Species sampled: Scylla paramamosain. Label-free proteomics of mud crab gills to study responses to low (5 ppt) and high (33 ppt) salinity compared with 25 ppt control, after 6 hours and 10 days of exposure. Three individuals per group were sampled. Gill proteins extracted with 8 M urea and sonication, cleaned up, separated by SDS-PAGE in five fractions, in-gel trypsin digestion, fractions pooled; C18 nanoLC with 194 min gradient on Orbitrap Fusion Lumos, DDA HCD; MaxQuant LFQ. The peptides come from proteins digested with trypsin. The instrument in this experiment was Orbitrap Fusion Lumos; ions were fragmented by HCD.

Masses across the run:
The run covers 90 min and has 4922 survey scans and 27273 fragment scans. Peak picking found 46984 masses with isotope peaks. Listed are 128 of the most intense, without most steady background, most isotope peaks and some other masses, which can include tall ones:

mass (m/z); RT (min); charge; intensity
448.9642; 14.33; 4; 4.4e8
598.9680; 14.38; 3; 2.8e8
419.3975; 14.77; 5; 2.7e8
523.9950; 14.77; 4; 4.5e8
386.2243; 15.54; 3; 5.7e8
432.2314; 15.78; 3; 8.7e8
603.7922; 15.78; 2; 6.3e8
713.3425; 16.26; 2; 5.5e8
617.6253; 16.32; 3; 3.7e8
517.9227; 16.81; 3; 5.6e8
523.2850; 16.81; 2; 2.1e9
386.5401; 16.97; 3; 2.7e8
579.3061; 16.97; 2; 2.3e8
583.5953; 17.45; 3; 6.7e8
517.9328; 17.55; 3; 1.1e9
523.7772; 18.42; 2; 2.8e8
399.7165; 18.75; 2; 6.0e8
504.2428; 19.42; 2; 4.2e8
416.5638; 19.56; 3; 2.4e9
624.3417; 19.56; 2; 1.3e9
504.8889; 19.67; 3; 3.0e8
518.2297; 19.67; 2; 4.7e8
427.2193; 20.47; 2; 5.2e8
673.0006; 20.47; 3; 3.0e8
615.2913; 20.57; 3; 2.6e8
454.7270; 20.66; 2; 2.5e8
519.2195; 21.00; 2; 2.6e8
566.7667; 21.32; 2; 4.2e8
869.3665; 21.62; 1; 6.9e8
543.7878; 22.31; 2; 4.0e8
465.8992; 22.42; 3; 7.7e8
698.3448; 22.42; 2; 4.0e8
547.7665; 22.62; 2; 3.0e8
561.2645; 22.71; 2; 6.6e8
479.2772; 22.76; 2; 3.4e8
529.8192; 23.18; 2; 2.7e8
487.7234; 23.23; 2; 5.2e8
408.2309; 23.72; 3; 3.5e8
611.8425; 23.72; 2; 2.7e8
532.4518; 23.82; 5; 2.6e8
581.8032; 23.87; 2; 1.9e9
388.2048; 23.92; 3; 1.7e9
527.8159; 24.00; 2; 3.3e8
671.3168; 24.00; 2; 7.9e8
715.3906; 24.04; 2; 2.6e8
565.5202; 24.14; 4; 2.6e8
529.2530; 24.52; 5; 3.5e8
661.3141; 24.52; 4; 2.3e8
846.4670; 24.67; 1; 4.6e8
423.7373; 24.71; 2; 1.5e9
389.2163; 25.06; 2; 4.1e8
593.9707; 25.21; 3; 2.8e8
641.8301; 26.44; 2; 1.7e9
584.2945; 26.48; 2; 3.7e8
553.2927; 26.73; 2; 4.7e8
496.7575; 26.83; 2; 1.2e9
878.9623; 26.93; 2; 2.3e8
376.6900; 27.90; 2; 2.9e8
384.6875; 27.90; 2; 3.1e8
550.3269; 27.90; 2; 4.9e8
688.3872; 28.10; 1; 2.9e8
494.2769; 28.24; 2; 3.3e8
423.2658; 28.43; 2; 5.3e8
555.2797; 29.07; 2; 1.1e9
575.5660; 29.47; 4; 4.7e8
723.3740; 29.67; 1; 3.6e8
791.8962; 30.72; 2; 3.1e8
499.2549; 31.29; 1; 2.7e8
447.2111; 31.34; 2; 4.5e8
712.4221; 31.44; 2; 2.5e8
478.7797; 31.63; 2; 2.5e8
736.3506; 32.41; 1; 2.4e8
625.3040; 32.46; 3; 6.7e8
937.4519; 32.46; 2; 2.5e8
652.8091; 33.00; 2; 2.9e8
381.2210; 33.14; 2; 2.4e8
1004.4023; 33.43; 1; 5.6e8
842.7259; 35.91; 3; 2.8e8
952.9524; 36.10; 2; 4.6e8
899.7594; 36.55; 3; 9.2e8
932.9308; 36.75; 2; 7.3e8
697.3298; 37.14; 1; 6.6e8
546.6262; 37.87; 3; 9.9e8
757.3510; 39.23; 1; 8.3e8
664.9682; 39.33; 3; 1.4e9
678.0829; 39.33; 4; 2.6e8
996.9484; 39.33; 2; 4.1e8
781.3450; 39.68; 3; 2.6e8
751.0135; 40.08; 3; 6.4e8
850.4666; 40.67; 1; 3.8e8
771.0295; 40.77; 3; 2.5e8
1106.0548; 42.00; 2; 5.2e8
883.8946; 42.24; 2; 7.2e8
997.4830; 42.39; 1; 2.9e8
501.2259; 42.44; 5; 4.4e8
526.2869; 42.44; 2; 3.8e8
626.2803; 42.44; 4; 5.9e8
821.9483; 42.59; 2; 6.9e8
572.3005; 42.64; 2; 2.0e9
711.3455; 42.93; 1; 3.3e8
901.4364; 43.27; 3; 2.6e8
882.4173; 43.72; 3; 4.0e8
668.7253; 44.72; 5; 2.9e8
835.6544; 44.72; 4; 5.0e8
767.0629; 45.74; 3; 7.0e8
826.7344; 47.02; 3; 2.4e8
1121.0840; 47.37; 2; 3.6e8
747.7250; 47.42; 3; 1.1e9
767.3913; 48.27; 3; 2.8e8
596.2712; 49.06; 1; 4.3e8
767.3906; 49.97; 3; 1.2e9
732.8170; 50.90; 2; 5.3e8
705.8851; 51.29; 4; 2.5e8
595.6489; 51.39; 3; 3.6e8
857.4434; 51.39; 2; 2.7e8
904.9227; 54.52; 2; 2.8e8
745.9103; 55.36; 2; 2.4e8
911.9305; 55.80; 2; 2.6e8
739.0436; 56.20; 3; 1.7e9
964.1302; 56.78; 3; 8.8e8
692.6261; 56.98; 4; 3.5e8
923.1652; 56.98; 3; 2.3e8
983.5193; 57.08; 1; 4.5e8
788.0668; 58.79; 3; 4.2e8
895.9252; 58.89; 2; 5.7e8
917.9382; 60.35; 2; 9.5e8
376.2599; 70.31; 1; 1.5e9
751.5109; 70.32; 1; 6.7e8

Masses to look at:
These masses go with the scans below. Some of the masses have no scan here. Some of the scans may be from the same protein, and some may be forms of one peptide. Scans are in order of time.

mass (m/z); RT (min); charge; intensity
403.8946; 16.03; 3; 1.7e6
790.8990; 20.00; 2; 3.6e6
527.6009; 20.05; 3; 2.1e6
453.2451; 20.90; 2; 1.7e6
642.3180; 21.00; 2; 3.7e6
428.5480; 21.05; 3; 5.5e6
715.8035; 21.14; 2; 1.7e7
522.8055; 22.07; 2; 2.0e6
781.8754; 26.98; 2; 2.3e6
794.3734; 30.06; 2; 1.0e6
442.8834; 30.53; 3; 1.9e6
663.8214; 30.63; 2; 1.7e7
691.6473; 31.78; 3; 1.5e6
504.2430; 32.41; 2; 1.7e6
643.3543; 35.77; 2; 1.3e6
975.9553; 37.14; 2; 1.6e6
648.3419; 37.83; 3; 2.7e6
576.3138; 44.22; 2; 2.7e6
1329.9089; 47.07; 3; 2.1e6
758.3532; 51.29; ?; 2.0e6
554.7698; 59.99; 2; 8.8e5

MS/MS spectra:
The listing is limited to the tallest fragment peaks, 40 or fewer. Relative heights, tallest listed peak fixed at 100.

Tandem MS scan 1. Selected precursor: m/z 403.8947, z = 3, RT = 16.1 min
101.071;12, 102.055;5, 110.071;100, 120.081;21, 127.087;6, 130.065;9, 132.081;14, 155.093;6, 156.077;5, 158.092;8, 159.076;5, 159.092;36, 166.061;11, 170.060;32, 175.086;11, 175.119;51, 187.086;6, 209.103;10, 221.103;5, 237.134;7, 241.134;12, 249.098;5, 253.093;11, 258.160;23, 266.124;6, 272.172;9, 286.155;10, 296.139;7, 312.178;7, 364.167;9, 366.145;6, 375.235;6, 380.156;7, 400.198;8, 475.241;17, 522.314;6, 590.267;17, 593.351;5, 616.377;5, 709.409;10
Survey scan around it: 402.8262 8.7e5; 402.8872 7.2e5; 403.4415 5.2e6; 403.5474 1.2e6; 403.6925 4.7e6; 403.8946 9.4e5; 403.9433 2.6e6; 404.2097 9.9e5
Proposed sequence: ASGTAINAHVLR, very low, 35%
Assignments:
m/z 110.071: imm(H)
m/z 158.092: y1-NH3
m/z 159.076: b2
m/z 175.119: y1
m/z 709.409: y6

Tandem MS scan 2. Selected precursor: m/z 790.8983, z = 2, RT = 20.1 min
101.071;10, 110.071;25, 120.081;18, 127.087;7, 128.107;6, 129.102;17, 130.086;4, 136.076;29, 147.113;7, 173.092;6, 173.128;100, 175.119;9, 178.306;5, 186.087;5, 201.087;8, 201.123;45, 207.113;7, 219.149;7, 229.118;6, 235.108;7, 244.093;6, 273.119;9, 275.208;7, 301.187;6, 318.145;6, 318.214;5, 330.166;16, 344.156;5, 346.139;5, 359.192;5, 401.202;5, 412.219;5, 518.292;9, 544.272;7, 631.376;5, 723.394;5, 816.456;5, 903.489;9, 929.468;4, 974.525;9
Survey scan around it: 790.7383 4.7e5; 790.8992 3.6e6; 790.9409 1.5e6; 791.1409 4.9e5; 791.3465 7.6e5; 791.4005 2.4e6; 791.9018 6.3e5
Proposed sequence: no confident match

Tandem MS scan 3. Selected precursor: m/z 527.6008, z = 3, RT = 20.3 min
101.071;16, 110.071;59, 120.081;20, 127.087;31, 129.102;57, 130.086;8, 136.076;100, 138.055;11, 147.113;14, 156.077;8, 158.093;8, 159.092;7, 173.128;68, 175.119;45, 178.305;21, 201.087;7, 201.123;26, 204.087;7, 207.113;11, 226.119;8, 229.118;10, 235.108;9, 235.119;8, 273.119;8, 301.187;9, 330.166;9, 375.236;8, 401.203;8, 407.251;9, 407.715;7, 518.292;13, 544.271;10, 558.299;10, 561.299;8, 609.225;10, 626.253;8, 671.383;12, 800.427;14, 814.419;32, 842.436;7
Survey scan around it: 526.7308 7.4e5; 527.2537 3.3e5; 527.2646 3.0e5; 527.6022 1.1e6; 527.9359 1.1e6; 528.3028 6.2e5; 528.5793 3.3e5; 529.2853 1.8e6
Proposed sequence: TVEAYASGQINEK[+43.0058]K, low, 40%
Assignments:
m/z 101.071: imm(Q)
m/z 129.102: y1-H2O
m/z 130.086: y1-NH3
m/z 136.076: imm(Y)
m/z 147.113: y1
m/z 173.128: a2
m/z 201.123: b2
m/z 273.119: int SGQ
m/z 301.187: y2-NH3
m/z 330.166: b3
m/z 401.203: b4
m/z 544.271: y4-NH3
m/z 561.299: y4
m/z 842.436: y7-NH3

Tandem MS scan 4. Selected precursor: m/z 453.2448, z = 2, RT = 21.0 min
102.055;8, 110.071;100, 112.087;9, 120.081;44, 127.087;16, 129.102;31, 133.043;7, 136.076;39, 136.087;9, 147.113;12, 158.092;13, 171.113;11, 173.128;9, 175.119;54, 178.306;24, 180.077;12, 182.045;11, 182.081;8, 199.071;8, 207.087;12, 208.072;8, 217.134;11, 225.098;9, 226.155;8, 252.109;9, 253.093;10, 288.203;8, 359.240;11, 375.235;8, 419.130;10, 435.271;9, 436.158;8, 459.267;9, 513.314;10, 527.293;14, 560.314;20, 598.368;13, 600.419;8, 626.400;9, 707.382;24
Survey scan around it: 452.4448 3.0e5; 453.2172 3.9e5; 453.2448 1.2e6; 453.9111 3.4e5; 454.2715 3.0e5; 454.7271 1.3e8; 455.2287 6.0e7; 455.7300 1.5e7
Proposed sequence: TPFTGLNR, fairly high, 85%
Assignments:
m/z 112.087: imm(R-NH3)
m/z 120.081: imm(F)
m/z 158.092: y1-NH3
m/z 171.113: a2
m/z 175.119: y1
m/z 459.267: y4
m/z 560.314: y5
m/z 707.382: y6

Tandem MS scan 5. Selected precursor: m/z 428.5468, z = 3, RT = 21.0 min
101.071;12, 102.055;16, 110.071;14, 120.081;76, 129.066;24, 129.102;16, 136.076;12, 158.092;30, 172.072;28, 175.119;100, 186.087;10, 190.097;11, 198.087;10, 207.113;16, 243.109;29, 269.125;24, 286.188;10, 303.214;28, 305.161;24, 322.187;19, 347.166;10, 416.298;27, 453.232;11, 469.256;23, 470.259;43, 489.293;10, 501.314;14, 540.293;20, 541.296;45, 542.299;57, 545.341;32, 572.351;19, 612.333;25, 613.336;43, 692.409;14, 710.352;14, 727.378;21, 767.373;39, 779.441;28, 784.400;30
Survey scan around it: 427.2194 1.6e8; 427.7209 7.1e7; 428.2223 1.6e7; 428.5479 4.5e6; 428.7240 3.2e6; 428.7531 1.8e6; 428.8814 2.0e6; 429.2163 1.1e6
Proposed sequence: M[+15.9949]EEVSFEIKR, high, 99%
Assignments:
m/z 102.055: imm(E)
m/z 120.081: imm(F)
m/z 158.092: y1-NH3
m/z 175.119: y1
m/z 286.188: y2-NH3
m/z 303.214: y2
m/z 416.298: y3
m/z 545.341: y4
m/z 692.409: y5
m/z 779.441: y6

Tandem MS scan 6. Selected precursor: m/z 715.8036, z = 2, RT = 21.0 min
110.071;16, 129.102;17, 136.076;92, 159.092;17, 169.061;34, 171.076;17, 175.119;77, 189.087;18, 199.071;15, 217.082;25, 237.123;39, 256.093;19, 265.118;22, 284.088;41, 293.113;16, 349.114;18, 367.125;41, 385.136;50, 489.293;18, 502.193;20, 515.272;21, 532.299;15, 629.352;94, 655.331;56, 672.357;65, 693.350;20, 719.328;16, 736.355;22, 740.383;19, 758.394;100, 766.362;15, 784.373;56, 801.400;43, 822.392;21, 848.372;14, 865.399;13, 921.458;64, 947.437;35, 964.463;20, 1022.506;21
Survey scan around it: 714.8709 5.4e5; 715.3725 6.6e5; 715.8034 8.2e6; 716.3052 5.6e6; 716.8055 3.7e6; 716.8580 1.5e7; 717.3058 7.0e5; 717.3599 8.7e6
Proposed sequence: EGDTYEGM[+15.9949]WK[+43.0058]R, low, 40%
Assignments:
m/z 136.076: imm(Y)
m/z 159.092: imm(W)
m/z 169.061: b2-H2O
m/z 175.119: y1
m/z 284.088: b3-H2O
m/z 385.136: b4-H2O
m/z 515.272: y3-NH3
m/z 532.299: y3
m/z 672.357: y5-CH4SO
m/z 719.328: y5-NH3
m/z 736.355: y5
m/z 801.400: y6-CH4SO
m/z 848.372: y6-NH3
m/z 865.399: y6
m/z 964.463: y7-CH4SO

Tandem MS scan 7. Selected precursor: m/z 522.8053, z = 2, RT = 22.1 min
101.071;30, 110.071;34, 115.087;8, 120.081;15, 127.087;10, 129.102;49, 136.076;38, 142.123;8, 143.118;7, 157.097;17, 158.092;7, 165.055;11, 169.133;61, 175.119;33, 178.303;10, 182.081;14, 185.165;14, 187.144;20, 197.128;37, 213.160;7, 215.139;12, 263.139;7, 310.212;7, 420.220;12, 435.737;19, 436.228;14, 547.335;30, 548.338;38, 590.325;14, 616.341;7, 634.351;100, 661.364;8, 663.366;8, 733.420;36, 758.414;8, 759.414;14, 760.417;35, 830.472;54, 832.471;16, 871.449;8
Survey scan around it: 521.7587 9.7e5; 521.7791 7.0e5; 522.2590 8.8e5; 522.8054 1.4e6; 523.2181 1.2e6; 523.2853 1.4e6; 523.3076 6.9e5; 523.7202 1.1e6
Proposed sequence: LTPVLTASSR, high, 99%
Assignments:
m/z 158.092: y1-NH3
m/z 175.119: y1
m/z 187.144: a2
m/z 197.128: b2-H2O
m/z 215.139: b2
m/z 310.212: int PVL
m/z 420.220: y4
m/z 616.341: y6-H2O
m/z 634.351: y6
m/z 733.420: y7
m/z 830.472: y8

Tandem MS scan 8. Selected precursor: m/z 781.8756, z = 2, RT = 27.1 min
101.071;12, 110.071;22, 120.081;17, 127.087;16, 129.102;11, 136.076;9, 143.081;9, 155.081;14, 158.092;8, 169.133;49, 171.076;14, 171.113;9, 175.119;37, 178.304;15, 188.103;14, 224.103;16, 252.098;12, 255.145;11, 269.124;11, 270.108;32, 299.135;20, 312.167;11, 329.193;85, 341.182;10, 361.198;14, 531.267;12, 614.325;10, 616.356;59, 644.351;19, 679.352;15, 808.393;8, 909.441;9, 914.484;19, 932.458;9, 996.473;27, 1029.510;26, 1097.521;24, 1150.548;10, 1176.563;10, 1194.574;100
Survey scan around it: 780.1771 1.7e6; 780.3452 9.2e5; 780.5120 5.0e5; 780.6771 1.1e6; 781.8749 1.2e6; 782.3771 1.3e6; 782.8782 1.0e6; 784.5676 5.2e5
Proposed sequence: DGPVPTSTEQQFTR, high, 99%
Assignments:
m/z 101.071: imm(Q)
m/z 120.081: imm(F)
m/z 158.092: y1-NH3
m/z 175.119: y1
m/z 252.098: b3-H2O
m/z 270.108: b3
m/z 679.352: y5
m/z 808.393: y6
m/z 909.441: y7
m/z 996.473: y8
m/z 1097.521: y9
m/z 1176.563: y10-H2O
m/z 1194.574: y10

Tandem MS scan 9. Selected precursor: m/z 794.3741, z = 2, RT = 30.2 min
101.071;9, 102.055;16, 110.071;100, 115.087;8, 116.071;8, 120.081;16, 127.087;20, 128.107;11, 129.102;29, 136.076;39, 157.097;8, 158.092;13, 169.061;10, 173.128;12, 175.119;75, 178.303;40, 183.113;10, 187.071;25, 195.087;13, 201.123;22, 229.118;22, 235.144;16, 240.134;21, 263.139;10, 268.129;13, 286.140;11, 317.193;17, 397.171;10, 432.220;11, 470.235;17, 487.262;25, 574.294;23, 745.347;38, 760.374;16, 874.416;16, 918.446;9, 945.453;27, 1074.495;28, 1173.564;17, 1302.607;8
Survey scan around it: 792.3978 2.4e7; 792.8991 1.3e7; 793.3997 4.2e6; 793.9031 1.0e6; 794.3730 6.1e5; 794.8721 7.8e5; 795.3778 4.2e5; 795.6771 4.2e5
Proposed sequence: EGVEVEANWSPSQR, high, 99%
Assignments:
m/z 101.071: imm(Q)
m/z 102.055: a1
m/z 129.102: int GV-CO
m/z 157.097: int GV
m/z 158.092: y1-NH3
m/z 169.061: b2-H2O
m/z 175.119: y1
m/z 187.071: b2
m/z 201.123: int VE-CO
m/z 229.118: int VE
m/z 268.129: b3-H2O
m/z 286.140: b3
m/z 397.171: b4-H2O
m/z 470.235: y4-NH3
m/z 487.262: y4
m/z 574.294: y5
m/z 760.374: y6
m/z 874.416: y7
m/z 945.453: y8
m/z 1074.495: y9
m/z 1173.564: y10
m/z 1302.607: y11

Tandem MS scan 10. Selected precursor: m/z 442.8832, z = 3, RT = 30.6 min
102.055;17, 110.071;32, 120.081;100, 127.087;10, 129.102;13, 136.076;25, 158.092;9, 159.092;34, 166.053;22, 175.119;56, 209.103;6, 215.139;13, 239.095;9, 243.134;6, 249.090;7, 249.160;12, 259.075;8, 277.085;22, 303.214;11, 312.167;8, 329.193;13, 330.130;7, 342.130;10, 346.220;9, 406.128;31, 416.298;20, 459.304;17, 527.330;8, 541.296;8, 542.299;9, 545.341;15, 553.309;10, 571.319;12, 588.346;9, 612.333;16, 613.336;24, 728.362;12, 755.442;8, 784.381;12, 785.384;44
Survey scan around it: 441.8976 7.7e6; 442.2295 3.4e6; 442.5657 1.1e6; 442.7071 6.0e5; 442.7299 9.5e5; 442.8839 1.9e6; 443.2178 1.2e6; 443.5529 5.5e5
Against scan 5, this peptide measures about 43.01 Da heavier. Shared peaks include scan 5's y1. Moved by the same mass: scan 5's y2 to 346.220, y3 to 459.304, y4 to 588.346.
Proposed sequence: M[+15.9949]EEVSFEIK[+43.0058]R, fairly high, 90%
Assignments:
m/z 102.055: imm(E)
m/z 120.081: imm(F)
m/z 158.092: y1-NH3
m/z 175.119: y1
m/z 215.139: int EI-CO
m/z 243.134: int EI
m/z 249.090: a2
m/z 259.075: b2-H2O
m/z 277.085: b2
m/z 329.193: y2-NH3
m/z 342.130: b3-CH4SO
m/z 346.220: y2
m/z 406.128: b3
m/z 459.304: y3
m/z 571.319: y4-NH3
m/z 588.346: y4

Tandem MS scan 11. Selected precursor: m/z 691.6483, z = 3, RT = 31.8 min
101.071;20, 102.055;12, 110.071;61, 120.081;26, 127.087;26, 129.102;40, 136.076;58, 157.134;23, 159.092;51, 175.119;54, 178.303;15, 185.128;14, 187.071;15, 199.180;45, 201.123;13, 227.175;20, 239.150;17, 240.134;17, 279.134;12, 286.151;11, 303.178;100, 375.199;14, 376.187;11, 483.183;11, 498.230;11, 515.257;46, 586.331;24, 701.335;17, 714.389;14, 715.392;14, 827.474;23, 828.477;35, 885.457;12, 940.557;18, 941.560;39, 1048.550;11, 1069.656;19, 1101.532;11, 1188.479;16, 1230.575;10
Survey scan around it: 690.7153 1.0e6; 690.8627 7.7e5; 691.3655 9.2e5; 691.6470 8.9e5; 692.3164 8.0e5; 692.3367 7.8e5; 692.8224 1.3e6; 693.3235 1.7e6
Proposed sequence: VGEEYQHETDLAWPDQR, fairly high, 90%
Assignments:
m/z 101.071: imm(Q)
m/z 102.055: imm(E)
m/z 110.071: imm(H)
m/z 129.102: a2
m/z 136.076: imm(Y)
m/z 157.134: int LA-CO
m/z 159.092: imm(W)
m/z 175.119: y1
m/z 185.128: int LA
m/z 187.071: int GE
m/z 286.151: y2-NH3
m/z 303.178: y2
m/z 483.183: int HETD
m/z 498.230: y4-NH3
m/z 515.257: y4
m/z 701.335: y5
m/z 885.457: y7
m/z 1101.532: y9
m/z 1188.479: b10
m/z 1230.575: y10

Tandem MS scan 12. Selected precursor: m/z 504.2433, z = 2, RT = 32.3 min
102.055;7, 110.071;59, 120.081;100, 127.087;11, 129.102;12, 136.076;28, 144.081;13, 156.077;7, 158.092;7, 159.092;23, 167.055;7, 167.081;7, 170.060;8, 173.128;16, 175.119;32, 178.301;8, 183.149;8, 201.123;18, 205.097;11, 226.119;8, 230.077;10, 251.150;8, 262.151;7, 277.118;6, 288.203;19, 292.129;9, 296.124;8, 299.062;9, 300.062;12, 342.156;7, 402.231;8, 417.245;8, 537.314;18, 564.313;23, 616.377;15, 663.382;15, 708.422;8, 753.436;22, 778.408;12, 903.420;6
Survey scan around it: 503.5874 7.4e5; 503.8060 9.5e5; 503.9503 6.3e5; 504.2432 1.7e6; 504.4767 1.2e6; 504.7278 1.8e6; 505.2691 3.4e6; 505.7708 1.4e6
Proposed sequence: NDDVFELR, high, 99%
Assignments:
m/z 102.055: imm(E)
m/z 120.081: imm(F)
m/z 158.092: y1-NH3
m/z 175.119: y1
m/z 230.077: b2
m/z 288.203: y2
m/z 417.245: y3
m/z 564.313: y4
m/z 663.382: y5
m/z 778.408: y6

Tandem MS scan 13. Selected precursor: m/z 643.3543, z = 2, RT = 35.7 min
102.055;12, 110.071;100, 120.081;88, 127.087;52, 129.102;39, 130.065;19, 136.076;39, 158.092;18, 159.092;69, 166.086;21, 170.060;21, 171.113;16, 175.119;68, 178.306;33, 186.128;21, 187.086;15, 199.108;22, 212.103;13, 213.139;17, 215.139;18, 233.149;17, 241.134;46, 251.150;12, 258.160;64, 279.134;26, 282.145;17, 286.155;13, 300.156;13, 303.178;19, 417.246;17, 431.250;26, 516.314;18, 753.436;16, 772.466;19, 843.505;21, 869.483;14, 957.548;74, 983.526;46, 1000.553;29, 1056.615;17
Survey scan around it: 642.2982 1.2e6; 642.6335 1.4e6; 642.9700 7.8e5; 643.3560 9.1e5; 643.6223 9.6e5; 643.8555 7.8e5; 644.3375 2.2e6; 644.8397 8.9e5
Proposed sequence: unassigned

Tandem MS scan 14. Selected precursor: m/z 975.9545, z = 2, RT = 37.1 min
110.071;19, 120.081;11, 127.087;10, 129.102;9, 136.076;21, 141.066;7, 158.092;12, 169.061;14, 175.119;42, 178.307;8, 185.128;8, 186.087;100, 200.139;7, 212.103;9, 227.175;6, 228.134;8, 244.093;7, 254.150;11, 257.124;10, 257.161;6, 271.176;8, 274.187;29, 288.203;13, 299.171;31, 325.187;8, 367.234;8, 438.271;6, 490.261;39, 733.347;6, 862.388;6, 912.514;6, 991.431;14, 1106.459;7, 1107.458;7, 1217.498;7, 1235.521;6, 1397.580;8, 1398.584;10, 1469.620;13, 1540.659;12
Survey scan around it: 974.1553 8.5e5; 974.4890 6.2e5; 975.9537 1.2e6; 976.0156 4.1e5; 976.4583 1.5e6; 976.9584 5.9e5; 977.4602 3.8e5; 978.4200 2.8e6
Proposed sequence: ANLLAAYQDEEQDSEVR, high, 99%
Assignments:
m/z 136.076: imm(Y)
m/z 158.092: a2
m/z 169.061: b2-NH3
m/z 175.119: y1
m/z 185.128: int LA
m/z 186.087: b2
m/z 200.139: int NL-CO
m/z 227.175: int LL
m/z 228.134: int NL
m/z 244.093: int QD
m/z 257.161: y2-NH3
m/z 271.176: a3
m/z 274.187: y2
m/z 299.171: b3
m/z 490.261: y4
m/z 733.347: y6
m/z 862.388: y7
m/z 991.431: y8
m/z 1106.459: y9
m/z 1107.458: y9 M+1
m/z 1217.498: y10-NH3
m/z 1397.580: y11
m/z 1398.584: y11 M+1

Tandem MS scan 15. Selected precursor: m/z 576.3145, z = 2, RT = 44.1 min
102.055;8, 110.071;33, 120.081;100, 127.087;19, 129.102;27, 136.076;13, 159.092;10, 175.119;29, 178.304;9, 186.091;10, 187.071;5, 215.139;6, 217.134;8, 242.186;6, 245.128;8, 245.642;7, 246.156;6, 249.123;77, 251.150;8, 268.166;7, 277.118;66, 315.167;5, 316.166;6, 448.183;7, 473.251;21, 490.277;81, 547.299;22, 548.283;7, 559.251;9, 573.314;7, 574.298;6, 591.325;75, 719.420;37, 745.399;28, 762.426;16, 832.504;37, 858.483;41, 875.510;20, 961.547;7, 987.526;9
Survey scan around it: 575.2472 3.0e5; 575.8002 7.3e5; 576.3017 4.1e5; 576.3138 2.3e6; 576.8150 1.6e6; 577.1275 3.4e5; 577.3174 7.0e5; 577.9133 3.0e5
Proposed sequence: FELK[+43.0058]TPFAR, fairly high, 90%
Assignments:
m/z 102.055: imm(E)
m/z 120.081: imm(F)
m/z 175.119: y1
m/z 217.134: int PF-CO
m/z 245.128: int PF
m/z 245.642: y4 2+
m/z 246.156: y2
m/z 249.123: a2
m/z 277.118: b2
m/z 316.166: int PFA
m/z 473.251: y4-NH3
m/z 490.277: y4
m/z 573.314: y5-H2O
m/z 574.298: y5-NH3
m/z 591.325: y5
m/z 745.399: y6-NH3
m/z 762.426: y6
m/z 858.483: y7-NH3
m/z 875.510: y7
m/z 987.526: y8-NH3

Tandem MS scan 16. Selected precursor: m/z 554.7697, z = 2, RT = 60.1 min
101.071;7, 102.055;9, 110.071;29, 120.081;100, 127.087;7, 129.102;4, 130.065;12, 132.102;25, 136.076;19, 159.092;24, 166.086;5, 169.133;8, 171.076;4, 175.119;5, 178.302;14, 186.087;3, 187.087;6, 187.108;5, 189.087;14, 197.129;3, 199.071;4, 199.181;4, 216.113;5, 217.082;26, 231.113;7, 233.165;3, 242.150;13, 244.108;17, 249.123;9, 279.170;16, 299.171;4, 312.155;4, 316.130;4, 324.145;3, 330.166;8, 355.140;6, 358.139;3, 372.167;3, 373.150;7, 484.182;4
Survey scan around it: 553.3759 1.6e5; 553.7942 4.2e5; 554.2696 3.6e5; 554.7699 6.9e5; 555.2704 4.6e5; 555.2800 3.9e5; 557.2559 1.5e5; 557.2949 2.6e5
Proposed sequence: SELQGWEFL, fairly high, 95%
Assignments:
m/z 101.071: imm(Q)
m/z 102.055: imm(E)
m/z 120.081: imm(F)
m/z 132.102: y1
m/z 159.092: imm(W)
m/z 186.087: int QG
m/z 189.087: a2
m/z 199.071: b2-H2O
m/z 216.113: int GW-CO
m/z 217.082: b2
m/z 242.150: int LQ
m/z 244.108: int GW
m/z 279.170: y2
m/z 299.171: int LQG
m/z 312.155: b3-H2O
m/z 316.130: int WE
m/z 330.166: b3
m/z 355.140: int GWE-H2O
m/z 372.167: int QGW
m/z 373.150: int GWE

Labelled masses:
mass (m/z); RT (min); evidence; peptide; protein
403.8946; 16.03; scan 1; ASGTAINAHVLR (only a guess); Discoidal lipoprotein and beta-glucan binding protein (A0A7T1ND56), if the peptide is right
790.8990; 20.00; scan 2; no label; -
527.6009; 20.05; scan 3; TVEAYASGQINEK[+43.0058]K (only a guess); Discoidal lipoprotein and beta-glucan binding protein (A0A7T1ND56), if the peptide is right
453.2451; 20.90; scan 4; TPFTGLNR; Discoidal lipoprotein and beta-glucan binding protein (A0A7T1ND56)
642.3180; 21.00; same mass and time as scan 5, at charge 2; M[+15.9949]EEVSFEIKR; Discoidal lipoprotein and beta-glucan binding protein (A0A7T1ND56)
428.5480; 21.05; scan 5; M[+15.9949]EEVSFEIKR; Discoidal lipoprotein and beta-glucan binding protein (A0A7T1ND56)
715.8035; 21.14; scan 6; EGDTYEGM[+15.9949]WK[+43.0058]R (only a guess); Discoidal lipoprotein and beta-glucan binding protein (A0A7T1ND56), if the peptide is right
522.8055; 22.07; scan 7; LTPVLTASSR; Discoidal lipoprotein and beta-glucan binding protein (A0A7T1ND56)
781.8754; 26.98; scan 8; DGPVPTSTEQQFTR; Discoidal lipoprotein and beta-glucan binding protein (A0A7T1ND56)
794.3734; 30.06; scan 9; EGVEVEANWSPSQR; Discoidal lipoprotein and beta-glucan binding protein (A0A7T1ND56)
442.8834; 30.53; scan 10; M[+15.9949]EEVSFEIK[+43.0058]R; Discoidal lipoprotein and beta-glucan binding protein (A0A7T1ND56)
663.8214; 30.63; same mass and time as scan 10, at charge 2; M[+15.9949]EEVSFEIK[+43.0058]R; Discoidal lipoprotein and beta-glucan binding protein (A0A7T1ND56)
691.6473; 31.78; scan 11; VGEEYQHETDLAWPDQR; Discoidal lipoprotein and beta-glucan binding protein (A0A7T1ND56)
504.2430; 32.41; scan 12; NDDVFELR; Discoidal lipoprotein and beta-glucan binding protein (A0A7T1ND56)
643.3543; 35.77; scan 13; no label; -
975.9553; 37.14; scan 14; ANLLAAYQDEEQDSEVR; Discoidal lipoprotein and beta-glucan binding protein (A0A7T1ND56)
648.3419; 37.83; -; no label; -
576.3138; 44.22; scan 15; FELK[+43.0058]TPFAR; Discoidal lipoprotein and beta-glucan binding protein (A0A7T1ND56)
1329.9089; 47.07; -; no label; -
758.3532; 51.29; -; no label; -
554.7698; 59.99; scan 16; SELQGWEFL; Discoidal lipoprotein and beta-glucan binding protein (A0A7T1ND56)

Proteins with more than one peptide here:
- Scans 4, 5, 7, 8, 9, 10, 11, 12, 14, 15 and 16: 10 peptides of Discoidal lipoprotein and beta-glucan binding protein (A0A7T1ND56). These scans cover residues 265-278, 515-531, 1389-1402, 1831-1847, 1854-1863, 2630-2637, 2974-2981, 3017-3035 and 3070-3078 of its 4831 residues. Scans 1, 3 and 6 may belong here too.